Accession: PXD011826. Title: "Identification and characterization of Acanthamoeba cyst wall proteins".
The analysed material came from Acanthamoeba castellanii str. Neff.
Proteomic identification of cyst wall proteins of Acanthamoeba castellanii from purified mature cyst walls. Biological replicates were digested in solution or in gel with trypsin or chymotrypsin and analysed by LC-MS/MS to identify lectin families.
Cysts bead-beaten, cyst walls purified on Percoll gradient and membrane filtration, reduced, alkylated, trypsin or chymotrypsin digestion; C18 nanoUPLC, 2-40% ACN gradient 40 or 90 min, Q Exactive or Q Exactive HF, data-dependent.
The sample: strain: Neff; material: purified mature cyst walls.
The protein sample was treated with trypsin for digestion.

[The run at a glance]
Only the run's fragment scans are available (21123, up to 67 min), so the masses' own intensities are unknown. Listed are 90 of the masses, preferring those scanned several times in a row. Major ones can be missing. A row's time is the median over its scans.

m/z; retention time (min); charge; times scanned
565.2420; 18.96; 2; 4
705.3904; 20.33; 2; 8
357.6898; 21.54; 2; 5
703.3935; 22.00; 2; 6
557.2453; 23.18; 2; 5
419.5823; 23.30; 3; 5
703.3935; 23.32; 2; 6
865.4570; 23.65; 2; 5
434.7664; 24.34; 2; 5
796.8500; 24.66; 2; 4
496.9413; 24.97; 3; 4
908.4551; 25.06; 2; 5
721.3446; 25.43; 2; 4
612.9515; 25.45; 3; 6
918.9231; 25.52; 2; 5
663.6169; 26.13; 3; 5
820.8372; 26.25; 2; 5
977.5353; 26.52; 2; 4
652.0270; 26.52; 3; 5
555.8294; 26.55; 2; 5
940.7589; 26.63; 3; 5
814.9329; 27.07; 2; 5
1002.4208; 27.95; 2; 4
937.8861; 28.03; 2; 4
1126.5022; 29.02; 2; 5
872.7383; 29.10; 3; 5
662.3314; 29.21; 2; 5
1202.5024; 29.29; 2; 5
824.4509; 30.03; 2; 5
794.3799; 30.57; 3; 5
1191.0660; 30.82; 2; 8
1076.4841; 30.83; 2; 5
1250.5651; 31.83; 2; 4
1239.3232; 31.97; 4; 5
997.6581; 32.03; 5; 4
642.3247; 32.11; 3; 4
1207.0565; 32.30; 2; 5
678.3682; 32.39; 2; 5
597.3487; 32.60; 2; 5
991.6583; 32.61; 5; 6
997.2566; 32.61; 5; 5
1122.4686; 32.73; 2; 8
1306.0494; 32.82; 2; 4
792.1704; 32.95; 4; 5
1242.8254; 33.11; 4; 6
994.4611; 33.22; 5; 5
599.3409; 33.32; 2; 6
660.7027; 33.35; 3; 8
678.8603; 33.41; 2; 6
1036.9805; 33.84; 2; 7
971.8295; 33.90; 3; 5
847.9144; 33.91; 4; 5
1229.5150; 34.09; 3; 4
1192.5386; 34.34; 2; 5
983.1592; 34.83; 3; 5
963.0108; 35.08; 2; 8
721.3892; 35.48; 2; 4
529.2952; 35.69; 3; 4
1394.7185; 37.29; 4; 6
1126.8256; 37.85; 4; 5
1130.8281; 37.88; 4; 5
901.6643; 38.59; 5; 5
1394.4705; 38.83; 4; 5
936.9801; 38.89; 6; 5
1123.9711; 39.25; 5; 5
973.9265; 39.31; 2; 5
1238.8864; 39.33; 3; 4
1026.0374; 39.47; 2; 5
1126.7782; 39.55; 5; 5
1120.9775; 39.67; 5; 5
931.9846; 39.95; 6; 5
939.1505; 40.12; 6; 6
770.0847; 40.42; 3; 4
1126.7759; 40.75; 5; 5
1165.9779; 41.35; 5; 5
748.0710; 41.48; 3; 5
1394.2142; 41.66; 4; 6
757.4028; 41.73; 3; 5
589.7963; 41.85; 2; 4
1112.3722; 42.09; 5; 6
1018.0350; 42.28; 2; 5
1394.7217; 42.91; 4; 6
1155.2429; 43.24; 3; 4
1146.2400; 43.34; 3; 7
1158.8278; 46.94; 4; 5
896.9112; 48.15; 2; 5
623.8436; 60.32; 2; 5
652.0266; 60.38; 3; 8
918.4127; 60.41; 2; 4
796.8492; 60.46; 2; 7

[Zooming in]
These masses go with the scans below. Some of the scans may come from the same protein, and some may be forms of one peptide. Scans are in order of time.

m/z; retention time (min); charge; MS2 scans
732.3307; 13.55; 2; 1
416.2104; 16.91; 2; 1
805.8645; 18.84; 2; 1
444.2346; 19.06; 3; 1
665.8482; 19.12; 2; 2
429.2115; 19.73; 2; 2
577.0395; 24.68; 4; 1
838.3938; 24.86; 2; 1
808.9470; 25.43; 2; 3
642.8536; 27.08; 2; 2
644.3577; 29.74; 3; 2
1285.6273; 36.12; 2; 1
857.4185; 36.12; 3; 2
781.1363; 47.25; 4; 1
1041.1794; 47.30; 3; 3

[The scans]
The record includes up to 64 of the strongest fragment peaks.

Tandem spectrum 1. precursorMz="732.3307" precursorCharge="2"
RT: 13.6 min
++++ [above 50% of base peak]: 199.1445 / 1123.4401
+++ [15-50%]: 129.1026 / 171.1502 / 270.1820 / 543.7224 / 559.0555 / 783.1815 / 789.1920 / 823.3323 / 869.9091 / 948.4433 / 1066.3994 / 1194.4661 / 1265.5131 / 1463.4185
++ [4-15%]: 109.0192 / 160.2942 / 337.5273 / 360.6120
Peak annotations:
823.3323,y7
1123.4401,y10
1194.4661,y11
1265.5131,y12
199.1445,b2
270.1820,b3
171.1502,a2
Peptide: VVAAGNENTDAC(cam)SR (probable)

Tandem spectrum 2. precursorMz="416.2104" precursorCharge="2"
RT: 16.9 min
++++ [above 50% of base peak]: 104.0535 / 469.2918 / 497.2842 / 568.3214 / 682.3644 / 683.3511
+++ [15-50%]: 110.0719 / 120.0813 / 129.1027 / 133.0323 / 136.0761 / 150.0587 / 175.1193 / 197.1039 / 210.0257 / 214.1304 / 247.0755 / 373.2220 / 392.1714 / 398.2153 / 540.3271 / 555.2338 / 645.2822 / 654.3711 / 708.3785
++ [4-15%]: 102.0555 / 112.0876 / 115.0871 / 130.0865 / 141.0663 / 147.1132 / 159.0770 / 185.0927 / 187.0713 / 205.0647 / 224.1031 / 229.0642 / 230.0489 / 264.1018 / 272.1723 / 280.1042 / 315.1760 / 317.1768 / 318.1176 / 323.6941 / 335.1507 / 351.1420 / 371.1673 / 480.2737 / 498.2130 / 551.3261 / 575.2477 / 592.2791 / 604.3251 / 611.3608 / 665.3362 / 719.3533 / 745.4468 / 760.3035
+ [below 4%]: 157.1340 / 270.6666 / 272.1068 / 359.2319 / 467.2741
Peak annotations:
150.0587,y1
264.1018,y2
214.1304,b2
398.2153,b4
497.2842,b5
568.3214,b6
682.3644,b7
247.0755,y2-NH3
197.1039,b2-NH3
665.3362,b7-NH3
469.2918,a5
540.3271,a6
654.3711,a7
104.0535,M immonium
112.0876,R-NH3 immonium
Peptide: GRPSVANM (confident)

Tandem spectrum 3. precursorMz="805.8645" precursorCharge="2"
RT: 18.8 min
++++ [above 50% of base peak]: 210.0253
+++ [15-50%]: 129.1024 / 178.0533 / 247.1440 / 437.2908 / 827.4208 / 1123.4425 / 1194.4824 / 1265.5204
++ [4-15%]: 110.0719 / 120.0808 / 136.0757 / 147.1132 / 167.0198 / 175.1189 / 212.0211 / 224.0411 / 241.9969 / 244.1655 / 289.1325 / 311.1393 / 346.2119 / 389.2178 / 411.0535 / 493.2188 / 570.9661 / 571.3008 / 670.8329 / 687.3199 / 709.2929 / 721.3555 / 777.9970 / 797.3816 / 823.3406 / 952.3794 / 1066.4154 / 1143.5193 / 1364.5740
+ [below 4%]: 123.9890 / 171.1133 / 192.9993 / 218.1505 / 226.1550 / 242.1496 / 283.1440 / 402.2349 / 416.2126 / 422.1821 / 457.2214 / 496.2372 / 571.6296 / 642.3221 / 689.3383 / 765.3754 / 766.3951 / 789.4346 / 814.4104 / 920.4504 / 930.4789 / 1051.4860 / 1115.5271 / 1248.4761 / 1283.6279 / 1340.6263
Relative to scan 1, the neutral mass is about 147.07 Da heavier. Shared peaks include scan 1's y7, y10, y11 and y12. Moved by the same mass: that scan's b2 to 346.2119 (b3 here).
Peak annotations:
175.1189,y1
422.1821,y3
493.2188,y4
709.2929,y6
823.3406,y7
952.3794,y8
1066.4154,y9
1123.4425,y10
1194.4824,y11
1265.5204,y12
1364.5740,y13
247.1440,b2
346.2119,b3
642.3221,b7-NH3
242.1496,int(VAA)
120.0808,F immonium
Peptide: FVVAAGNENTDAC(cam)SR (confident)

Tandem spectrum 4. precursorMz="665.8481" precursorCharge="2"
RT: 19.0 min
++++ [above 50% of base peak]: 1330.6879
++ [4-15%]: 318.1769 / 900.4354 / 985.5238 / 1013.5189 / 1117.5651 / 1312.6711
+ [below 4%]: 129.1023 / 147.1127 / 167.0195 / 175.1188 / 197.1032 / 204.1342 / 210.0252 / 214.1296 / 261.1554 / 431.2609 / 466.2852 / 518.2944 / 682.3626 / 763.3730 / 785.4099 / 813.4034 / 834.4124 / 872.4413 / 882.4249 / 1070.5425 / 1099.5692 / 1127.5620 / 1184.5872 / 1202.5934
Relative to scan 2, the neutral mass is about 499.28 Da heavier. Shared peaks include that scan's b2 and b7. Moved by the same mass: scan 2's y2 to 763.3730 (y8 here).
Peak annotations:
147.1127,y1
204.1342,y2
261.1554,y3
318.1769,y4
431.2609,y5
518.2944,y6
763.3730,y8
834.4124,y9
1117.5651,y12
214.1296,b2
682.3626,b7
813.4034,b8
900.4354,b9
1013.5189,b10
1070.5425,b11
1127.5620,b12
1184.5872,b13
129.1023,y1-H2O
197.1032,b2-NH3
882.4249,b9-H2O
785.4099,a8
872.4413,a9
985.5238,a10
1099.5692,a12
1330.6879,precursor
Peptide: GRPSVANMSLGGGK (confident)

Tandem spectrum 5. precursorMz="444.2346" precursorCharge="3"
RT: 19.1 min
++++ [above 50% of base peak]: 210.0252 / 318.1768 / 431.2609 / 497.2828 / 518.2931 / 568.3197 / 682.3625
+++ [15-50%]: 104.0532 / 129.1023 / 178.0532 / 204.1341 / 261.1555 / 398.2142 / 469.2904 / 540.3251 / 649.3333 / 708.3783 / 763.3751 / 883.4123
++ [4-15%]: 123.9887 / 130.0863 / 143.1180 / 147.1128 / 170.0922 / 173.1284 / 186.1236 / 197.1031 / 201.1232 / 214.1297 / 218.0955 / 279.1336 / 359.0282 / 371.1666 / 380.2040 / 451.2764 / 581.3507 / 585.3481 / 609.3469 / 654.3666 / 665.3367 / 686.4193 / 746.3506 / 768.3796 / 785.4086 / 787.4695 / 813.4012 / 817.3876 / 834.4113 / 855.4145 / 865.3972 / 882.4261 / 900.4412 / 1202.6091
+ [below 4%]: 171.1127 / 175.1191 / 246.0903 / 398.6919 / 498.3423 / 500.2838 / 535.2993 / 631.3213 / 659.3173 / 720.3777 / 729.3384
Same neutral mass as scan 4, at another charge and at about the same time. Shared peaks include scan 4's y1, y2, y3, y4, y5, y6, y8 and y9.
Peak annotations:
147.1128,y1
204.1341,y2
261.1555,y3
318.1768,y4
431.2609,y5
518.2931,y6
649.3333,y7
763.3751,y8
834.4113,y9
214.1297,b2
398.2142,b4
497.2828,b5
568.3197,b6
682.3625,b7
813.4012,b8
900.4412,b9
129.1023,y1-H2O
130.0863,y1-NH3
186.1236,y2-H2O
500.2838,y6-H2O
631.3213,y7-H2O
746.3506,y8-NH3
817.3876,y9-NH3
197.1031,b2-NH3
380.2040,b4-H2O
665.3367,b7-NH3
398.6919,b8-NH3 2+
882.4261,b9-H2O
883.4123,b9-NH3
469.2904,a5
540.3251,a6
654.3666,a7
785.4086,a8
143.1180,int(VA-CO)
171.1127,int(VA)
173.1284,int(SL-CO)
201.1232,int(SL)
218.0955,int(NM-CO)
246.0903,int(NM)
104.0532,M immonium
Peptide: GRPSVANMSLGGGK (confident)

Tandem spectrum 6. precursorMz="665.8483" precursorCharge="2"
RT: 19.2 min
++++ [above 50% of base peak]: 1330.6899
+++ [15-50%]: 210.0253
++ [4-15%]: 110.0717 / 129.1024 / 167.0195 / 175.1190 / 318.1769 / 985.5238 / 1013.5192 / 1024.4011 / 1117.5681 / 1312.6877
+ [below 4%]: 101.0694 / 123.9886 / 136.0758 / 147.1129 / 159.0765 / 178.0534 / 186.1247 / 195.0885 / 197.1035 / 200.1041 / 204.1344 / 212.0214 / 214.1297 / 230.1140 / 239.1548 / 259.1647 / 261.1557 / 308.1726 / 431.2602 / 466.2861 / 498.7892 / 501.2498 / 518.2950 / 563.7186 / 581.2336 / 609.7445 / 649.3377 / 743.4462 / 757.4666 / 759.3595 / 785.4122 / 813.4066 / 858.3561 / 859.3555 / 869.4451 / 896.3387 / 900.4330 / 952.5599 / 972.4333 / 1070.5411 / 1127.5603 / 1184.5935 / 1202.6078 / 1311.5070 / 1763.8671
Same neutral mass as scan 5, at another charge and at about the same time. Recurring here: scan 5's b9, y1, y2, y3, y4, y5, y6 and y7.
Peak annotations:
147.1129,y1
204.1344,y2
261.1557,y3
318.1769,y4
431.2602,y5
518.2950,y6
649.3377,y7
1117.5681,y12
214.1297,b2
813.4066,b8
900.4330,b9
1013.5192,b10
1070.5411,b11
1127.5603,b12
1184.5935,b13
129.1024,y1-H2O
186.1247,y2-H2O
197.1035,b2-NH3
785.4122,a8
985.5238,a10
1330.6899,precursor
Peptide: GRPSVANMSLGGGK (confident)

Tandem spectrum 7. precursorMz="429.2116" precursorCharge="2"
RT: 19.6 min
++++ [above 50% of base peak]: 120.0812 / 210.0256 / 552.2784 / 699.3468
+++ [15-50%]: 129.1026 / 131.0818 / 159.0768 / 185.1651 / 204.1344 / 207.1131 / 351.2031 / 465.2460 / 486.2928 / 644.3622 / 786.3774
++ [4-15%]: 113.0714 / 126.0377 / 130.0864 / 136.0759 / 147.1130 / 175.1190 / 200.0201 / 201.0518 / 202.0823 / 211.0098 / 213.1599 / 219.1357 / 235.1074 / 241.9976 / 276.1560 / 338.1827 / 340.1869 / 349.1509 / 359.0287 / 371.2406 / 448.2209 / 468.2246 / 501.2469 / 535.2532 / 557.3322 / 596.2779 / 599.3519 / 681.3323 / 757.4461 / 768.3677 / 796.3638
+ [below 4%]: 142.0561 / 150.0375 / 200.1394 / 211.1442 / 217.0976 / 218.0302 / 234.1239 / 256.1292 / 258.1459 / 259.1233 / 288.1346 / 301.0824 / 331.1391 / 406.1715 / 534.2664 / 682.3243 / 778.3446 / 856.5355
Peak annotations:
147.1130,y1
204.1344,y2
351.2031,y3
465.2460,y4
552.2784,y5
699.3468,y6
786.3774,y7
159.0768,b2
129.1026,y1-H2O
130.0864,y1-NH3
448.2209,y4-NH3
534.2664,y5-H2O
535.2532,y5-NH3
681.3323,y6-H2O
682.3243,y6-NH3
768.3677,y7-H2O
288.1346,b3-H2O
131.0818,a2
202.0823,int(SN)
207.1131,int(SF-CO)
217.0976,int(SF-H2O)
235.1074,int(SF)
331.1391,int(FSN-H2O)
349.1509,int(FSN)
406.1715,int(SNFG)
120.0812,F immonium
Peptide: ASFSNFGK (confident)

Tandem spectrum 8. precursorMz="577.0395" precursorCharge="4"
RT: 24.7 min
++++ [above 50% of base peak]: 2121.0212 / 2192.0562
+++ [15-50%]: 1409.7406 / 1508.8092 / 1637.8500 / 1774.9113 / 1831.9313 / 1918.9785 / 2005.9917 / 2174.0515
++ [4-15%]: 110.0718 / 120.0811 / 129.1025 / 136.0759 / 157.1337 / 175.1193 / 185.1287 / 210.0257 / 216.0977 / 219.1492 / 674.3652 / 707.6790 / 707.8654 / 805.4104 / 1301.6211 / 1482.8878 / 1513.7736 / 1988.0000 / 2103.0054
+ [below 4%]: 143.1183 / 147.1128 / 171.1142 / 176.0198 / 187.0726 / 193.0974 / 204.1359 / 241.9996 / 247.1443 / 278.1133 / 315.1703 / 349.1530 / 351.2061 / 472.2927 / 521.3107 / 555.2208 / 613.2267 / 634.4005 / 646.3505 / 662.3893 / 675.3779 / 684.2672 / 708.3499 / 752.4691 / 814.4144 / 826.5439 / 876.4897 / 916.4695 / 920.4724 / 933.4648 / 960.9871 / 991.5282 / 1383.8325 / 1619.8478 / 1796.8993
Peak annotations:
175.1193,y1
662.3893,y6
920.4724,y8
1409.7406,y12
1508.8092,y13
1637.8500,y14
1774.9113,y15
1831.9313,y16
916.4695,y16 2+
1918.9785,y17
2005.9917,y18
2121.0212,y19
707.6790,y19 3+
2192.0562,y20
185.1287,b2
1619.8478,y14-H2O
1988.0000,y18-H2O
2103.0054,y19-H2O
2174.0515,y20-H2O
157.1337,a2
187.0726,int(AD)
110.0718,H immonium
136.0759,Y immonium
Peptide: IADSSGHEVGYIREESSLISR (likely)

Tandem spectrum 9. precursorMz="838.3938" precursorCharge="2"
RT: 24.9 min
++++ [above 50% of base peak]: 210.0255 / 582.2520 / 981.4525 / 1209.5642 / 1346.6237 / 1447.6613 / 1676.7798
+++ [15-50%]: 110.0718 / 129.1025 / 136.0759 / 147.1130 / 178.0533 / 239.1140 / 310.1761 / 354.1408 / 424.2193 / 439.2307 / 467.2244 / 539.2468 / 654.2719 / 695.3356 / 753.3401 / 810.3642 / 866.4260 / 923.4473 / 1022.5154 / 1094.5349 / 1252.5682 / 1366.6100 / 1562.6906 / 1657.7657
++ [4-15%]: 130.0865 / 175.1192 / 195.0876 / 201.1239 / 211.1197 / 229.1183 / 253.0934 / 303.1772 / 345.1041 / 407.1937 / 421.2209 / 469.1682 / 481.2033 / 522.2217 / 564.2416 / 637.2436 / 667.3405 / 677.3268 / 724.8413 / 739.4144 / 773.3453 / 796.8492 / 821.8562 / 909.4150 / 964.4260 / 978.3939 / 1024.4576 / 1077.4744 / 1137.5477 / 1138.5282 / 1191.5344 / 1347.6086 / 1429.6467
Peak annotations:
147.1130,y1
310.1761,y2
424.2193,y3
539.2468,y4
654.2719,y5
753.3401,y6
866.4260,y7
981.4525,y8
1094.5349,y9
1209.5642,y10
1346.6237,y11
1447.6613,y12
1562.6906,y13
229.1183,b2
467.2244,b4
582.2520,b5
695.3356,b6
810.3642,b7
923.4473,b8
1022.5154,b9
1137.5477,b10
1252.5682,b11
1366.6100,b12
129.1025,y1-H2O
130.0865,y1-NH3
407.1937,y3-NH3
522.2217,y4-NH3
637.2436,y5-NH3
964.4260,y8-NH3
1429.6467,y12-H2O
773.3453,y13-NH3 2+
564.2416,b5-H2O
677.3268,b6-H2O
201.1239,a2
439.2307,a4
667.3405,a6
211.1197,int(TH-CO)
239.1140,int(TH)
253.0934,int(HD)
345.1041,int(DDN)
354.1408,int(DTH)
469.1682,int(DTHD)
481.2033,int(HDID)
110.0718,H immonium
136.0759,Y immonium
Peptide: IDTHDIDLVDDNYK (confident)

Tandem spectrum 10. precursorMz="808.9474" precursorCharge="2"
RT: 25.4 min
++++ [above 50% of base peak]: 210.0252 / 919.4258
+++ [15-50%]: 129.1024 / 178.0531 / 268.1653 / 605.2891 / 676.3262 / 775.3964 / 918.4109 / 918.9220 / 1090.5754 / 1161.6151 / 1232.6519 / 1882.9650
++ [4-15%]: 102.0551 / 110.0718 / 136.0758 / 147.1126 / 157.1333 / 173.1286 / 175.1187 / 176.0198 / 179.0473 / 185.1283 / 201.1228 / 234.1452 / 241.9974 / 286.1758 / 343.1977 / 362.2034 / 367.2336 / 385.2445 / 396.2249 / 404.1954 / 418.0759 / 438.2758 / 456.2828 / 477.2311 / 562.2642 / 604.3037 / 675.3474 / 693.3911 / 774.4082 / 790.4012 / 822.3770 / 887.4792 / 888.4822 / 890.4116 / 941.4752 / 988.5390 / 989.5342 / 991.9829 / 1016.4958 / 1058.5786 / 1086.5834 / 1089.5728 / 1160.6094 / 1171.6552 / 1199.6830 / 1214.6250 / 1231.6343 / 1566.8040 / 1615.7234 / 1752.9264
Peak annotations:
147.1126,y1
234.1452,y2
362.2034,y4
477.2311,y5
605.2891,y7
676.3262,y8
775.3964,y9
888.4822,y10
989.5342,y11
1090.5754,y12
1161.6151,y13
1232.6519,y14
185.1283,b2
286.1758,b3
385.2445,b4
456.2828,b5
129.1024,y1-H2O
268.1653,b3-H2O
367.2336,b4-H2O
438.2758,b5-H2O
157.1333,a2
343.1977,int(TVAA)
Peptide: AITVAATTIVAGAN(deam)GASK (confident)

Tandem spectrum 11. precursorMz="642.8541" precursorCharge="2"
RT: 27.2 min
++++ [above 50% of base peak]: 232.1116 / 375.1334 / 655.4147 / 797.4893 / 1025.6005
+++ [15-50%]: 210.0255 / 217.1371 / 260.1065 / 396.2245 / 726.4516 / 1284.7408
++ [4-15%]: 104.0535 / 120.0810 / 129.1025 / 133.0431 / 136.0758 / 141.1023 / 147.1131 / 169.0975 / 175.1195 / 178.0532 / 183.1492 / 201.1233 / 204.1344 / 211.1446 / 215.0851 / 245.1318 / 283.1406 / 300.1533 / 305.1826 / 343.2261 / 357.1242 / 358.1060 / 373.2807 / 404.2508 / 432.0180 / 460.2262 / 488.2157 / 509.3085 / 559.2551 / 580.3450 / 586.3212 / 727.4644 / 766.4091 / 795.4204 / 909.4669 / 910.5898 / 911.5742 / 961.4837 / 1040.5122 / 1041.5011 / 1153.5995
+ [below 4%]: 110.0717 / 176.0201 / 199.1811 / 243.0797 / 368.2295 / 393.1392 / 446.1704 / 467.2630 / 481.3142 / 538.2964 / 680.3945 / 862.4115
Peak annotations:
147.1131,y1
373.2807,y3
655.4147,y6
726.4516,y7
797.4893,y8
1025.6005,y10
260.1065,b2
375.1334,b3
488.2157,b4
559.2551,b5
129.1025,y1-H2O
357.1242,b3-H2O
133.0431,a1
232.1116,a2
460.2262,a4
141.1023,int(AP-CO)
169.0975,int(AP)
283.1406,int(PGQ)
300.1533,int(DIA)
396.2245,int(PGQL)
509.3085,int(PGQLI)
Peptide: C(cam)VDIAAPGQLIK (confident)

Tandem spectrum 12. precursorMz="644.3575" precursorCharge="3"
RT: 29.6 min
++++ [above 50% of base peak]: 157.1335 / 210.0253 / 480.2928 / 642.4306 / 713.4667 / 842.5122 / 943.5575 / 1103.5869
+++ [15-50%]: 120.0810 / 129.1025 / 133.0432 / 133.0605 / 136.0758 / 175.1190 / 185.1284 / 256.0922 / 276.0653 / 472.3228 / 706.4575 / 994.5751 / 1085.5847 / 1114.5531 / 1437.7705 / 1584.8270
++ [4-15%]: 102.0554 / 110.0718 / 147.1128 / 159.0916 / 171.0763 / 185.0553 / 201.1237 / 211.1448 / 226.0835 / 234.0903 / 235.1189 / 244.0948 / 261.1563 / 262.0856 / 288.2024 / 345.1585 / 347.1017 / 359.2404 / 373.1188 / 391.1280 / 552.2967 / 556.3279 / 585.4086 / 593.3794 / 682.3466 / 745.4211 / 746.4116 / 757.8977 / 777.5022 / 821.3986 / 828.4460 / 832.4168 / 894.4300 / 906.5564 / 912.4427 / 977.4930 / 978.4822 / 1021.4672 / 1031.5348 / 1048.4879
Peak annotations:
147.1128,y1
480.2928,y4
593.3794,y5
706.4575,y6
777.5022,y7
906.5564,y8
244.0948,b2
912.4427,b8
129.1025,y1-H2O
226.0835,b2-H2O
682.3466,b6-H2O
894.4300,b8-H2O
102.0554,a1
110.0718,H immonium
Peptide: ENLTKNPDLEALLPHVK (possible)

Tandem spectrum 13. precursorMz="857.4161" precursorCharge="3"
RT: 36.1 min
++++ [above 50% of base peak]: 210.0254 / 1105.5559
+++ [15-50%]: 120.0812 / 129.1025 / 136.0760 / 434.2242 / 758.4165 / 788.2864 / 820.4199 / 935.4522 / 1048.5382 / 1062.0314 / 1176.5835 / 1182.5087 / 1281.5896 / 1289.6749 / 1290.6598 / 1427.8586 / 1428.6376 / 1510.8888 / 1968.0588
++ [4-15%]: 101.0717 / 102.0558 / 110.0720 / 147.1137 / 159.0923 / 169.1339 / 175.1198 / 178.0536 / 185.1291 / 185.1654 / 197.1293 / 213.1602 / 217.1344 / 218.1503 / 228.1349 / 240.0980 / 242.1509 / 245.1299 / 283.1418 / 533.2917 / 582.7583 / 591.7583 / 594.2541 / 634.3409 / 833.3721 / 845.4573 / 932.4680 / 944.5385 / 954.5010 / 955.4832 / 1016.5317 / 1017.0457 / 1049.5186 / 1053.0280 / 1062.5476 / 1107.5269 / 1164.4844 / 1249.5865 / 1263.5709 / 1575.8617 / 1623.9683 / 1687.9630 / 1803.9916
Peak annotations:
147.1137,y1
218.1503,y2
434.2242,y4
533.2917,y5
634.3409,y6
820.4199,y7
935.4522,y8
1048.5382,y9
1105.5559,y10
1176.5835,y11
1289.6749,y12
213.1602,b2
833.3721,b9
1182.5087,b12
1281.5896,b13
129.1025,y1-H2O
1062.0314,y21-H2O 2+
1164.4844,b12-H2O
1263.5709,b13-H2O
185.1654,a2
185.1291,int(IA)
242.1509,int(IAG)
102.0558,E immonium
136.0760,Y immonium
159.0923,W immonium
Peptide: VLGC(cam)TGSGTYEGVIAGIDWTVTDAK (confident)

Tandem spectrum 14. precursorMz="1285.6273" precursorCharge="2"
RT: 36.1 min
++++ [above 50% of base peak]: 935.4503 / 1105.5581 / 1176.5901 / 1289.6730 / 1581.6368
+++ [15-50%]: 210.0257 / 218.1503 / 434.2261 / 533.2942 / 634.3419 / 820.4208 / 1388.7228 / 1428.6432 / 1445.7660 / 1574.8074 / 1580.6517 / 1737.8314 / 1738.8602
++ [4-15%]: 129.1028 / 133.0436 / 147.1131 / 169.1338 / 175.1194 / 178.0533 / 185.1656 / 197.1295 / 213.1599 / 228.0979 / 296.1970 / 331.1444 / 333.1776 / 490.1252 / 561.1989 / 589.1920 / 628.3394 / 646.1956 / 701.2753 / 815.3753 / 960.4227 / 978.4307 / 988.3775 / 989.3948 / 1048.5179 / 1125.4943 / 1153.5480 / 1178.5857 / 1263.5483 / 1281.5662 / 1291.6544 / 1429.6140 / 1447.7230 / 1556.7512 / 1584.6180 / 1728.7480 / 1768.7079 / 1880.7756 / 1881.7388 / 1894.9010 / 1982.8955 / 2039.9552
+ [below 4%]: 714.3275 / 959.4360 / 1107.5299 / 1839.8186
Same neutral mass as scan 13, at another charge and at about the same time. The peaks in common include scan 13's y4, y5, y6, y7, y8, y10, y11 and y12.
Peak annotations:
147.1131,y1
218.1503,y2
333.1776,y3
434.2261,y4
533.2942,y5
634.3419,y6
820.4208,y7
935.4503,y8
1105.5581,y10
1176.5901,y11
1289.6730,y12
1445.7660,y14
1574.8074,y15
213.1599,b2
1125.4943,b11
129.1028,y1-H2O
714.3275,b8-H2O
815.3753,b9-H2O
978.4307,b10-H2O
185.1656,a2
331.1444,int(LGC(cam))
133.0436,C(cam) immonium
Peptide: VLGC(cam)TGSGTYEGVIAGIDWTVTDAK (confident)

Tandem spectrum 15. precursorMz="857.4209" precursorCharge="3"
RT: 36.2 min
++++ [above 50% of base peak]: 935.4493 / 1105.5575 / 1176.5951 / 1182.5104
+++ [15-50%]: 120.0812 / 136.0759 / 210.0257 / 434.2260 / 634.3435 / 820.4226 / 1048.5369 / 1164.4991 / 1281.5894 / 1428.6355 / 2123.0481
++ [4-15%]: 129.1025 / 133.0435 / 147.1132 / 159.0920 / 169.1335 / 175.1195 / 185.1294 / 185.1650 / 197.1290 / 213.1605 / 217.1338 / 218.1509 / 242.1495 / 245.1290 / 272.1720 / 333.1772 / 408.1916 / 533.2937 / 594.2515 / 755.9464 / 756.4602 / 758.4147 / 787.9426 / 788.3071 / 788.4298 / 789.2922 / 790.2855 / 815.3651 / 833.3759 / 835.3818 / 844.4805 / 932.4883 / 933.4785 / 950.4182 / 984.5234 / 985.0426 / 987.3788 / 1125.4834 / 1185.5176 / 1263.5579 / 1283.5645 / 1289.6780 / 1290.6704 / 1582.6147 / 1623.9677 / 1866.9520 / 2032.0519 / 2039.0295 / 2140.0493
The same neutral mass as scan 14, in a different charge state and at about the same time. Shared peaks include that scan's y4, y5, y6, y7, y8, y10, y11 and y12.
Peak annotations:
147.1132,y1
218.1509,y2
333.1772,y3
434.2260,y4
533.2937,y5
634.3435,y6
820.4226,y7
935.4493,y8
1048.5369,y9
1105.5575,y10
1176.5951,y11
1289.6780,y12
213.1605,b2
1125.4834,b11
1182.5104,b12
1281.5894,b13
129.1025,y1-H2O
2123.0481,y21-H2O
1164.4991,b12-H2O
185.1650,a2
185.1294,int(IA)
242.1495,int(IAG)
133.0435,C(cam) immonium
136.0759,Y immonium
159.0920,W immonium
1290.6704,y12 isotope
Peptide: VLGC(cam)TGSGTYEGVIAGIDWTVTDAK (confident)

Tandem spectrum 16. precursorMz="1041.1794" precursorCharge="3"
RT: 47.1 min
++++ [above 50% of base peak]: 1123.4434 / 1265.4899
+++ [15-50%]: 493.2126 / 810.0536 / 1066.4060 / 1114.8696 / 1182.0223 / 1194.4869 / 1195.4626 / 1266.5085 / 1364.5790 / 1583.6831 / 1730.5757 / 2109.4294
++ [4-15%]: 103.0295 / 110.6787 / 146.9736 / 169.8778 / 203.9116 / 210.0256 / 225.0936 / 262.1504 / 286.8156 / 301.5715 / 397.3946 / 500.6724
Against scan 3, this peptide measures about 1510.80 Da heavier. The peaks in common include scan 3's y4, y9, y10, y11 and y13.
Peak annotations:
262.1504,y2
493.2126,y4
1066.4060,y9
1123.4434,y10
1194.4869,y11
1364.5790,y13
Peptide: STIVNAAVAAAVDAGVTFVVAAGNENTDAC(cam)SR (possible)

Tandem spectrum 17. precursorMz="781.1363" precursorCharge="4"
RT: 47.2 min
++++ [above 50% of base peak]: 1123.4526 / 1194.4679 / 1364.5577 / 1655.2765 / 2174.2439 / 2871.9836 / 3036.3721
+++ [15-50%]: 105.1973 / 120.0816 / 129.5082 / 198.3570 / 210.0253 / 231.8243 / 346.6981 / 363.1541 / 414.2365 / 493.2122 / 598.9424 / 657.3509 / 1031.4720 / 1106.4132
Relative to scan 3, the neutral mass is about 1510.80 Da heavier. The peaks in common include that scan's y4, y10 and y11.
Peak annotations:
493.2122,y4
1123.4526,y10
1194.4679,y11
657.3509,b7
1106.4132,y10-NH3
120.0816,F immonium
Peptide: STIVNAAVAAAVDAGVTFVVAAGNENTDAC(cam)SR (possible)

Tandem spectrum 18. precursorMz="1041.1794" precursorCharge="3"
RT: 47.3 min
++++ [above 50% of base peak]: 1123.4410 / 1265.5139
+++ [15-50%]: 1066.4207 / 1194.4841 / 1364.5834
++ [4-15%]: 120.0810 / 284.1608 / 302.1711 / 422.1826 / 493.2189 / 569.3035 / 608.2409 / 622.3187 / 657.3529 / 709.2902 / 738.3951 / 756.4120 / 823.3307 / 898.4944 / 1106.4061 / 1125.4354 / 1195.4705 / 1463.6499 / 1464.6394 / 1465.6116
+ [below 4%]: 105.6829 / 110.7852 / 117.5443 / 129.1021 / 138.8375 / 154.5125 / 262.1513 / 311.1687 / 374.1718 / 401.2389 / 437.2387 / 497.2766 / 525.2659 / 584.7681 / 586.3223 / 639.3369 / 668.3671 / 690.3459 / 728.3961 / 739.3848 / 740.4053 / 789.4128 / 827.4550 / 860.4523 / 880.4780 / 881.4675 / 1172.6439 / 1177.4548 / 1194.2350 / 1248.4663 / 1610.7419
Relative to scan 3, this peptide measures about 1510.80 Da heavier. Shared peaks include scan 3's y4, y6, y7, y9, y10, y11, y12 and y13.
Peak annotations:
262.1513,y2
422.1826,y3
493.2189,y4
608.2409,y5
709.2902,y6
823.3307,y7
1066.4207,y9
1123.4410,y10
1194.4841,y11
1265.5139,y12
1364.5834,y13
1463.6499,y14
1610.7419,y15
302.1711,b3
401.2389,b4
586.3223,b6
657.3529,b7
756.4120,b8
827.4550,b9
898.4944,b10
1106.4061,y10-NH3
1177.4548,y11-NH3
1248.4663,y12-NH3
284.1608,b3-H2O
497.2766,b5-H2O
569.3035,b6-NH3
639.3369,b7-H2O
739.3848,b8-NH3
880.4780,b10-H2O
881.4675,b10-NH3
120.0810,F immonium
Peptide: STIVNAAVAAAVDAGVTFVVAAGNENTDAC(cam)SR (confident)

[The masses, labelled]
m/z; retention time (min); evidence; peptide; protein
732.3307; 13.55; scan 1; VVAAGNENTDAC(cam)SR; Serine proteinase (L8H1H6)
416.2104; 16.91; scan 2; GRPSVANM; Serine proteinase (L8H1H6)
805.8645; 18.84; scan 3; FVVAAGNENTDAC(cam)SR; Serine proteinase (L8H1H6)
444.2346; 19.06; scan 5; GRPSVANMSLGGGK; Serine proteinase (L8H1H6)
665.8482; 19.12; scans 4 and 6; GRPSVANMSLGGGK; Serine proteinase (L8H1H6)
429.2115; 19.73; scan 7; ASFSNFGK; Serine proteinase (L8H1H6)
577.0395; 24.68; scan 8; IADSSGHEVGYIREESSLISR (uncertain); -
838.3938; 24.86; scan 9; IDTHDIDLVDDNYK; Serine proteinase (L8H1H6)
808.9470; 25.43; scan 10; AITVAATTIVAGAN(deam)GASK; Serine proteinase (L8H1H6)
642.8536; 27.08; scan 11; C(cam)VDIAAPGQLIK; Serine proteinase (L8H1H6)
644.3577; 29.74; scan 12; ENLTKNPDLEALLPHVK (only a guess); -
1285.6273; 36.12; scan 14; VLGC(cam)TGSGTYEGVIAGIDWTVTDAK; Serine proteinase (L8H1H6)
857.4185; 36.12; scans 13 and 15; VLGC(cam)TGSGTYEGVIAGIDWTVTDAK; Serine proteinase (L8H1H6)
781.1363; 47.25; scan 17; STIVNAAVAAAVDAGVTFVVAAGNENTDAC(cam)SR (uncertain); Serine proteinase (L8H1H6), if the peptide is right
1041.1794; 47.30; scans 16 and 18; STIVNAAVAAAVDAGVTFVVAAGNENTDAC(cam)SR; Serine proteinase (L8H1H6)

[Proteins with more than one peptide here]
- Scans 1, 2, 3, 4, 5, 6, 7, 9, 10, 11, 13, 14, 15 and 18: 10 peptides of Serine proteinase (ACA1_155550, L8H1H6). These scans cover residues 78-91, 164-188, 191-236, 244-261 and 265-284 of its 367 residues. Scans 16 and 17 may belong here too.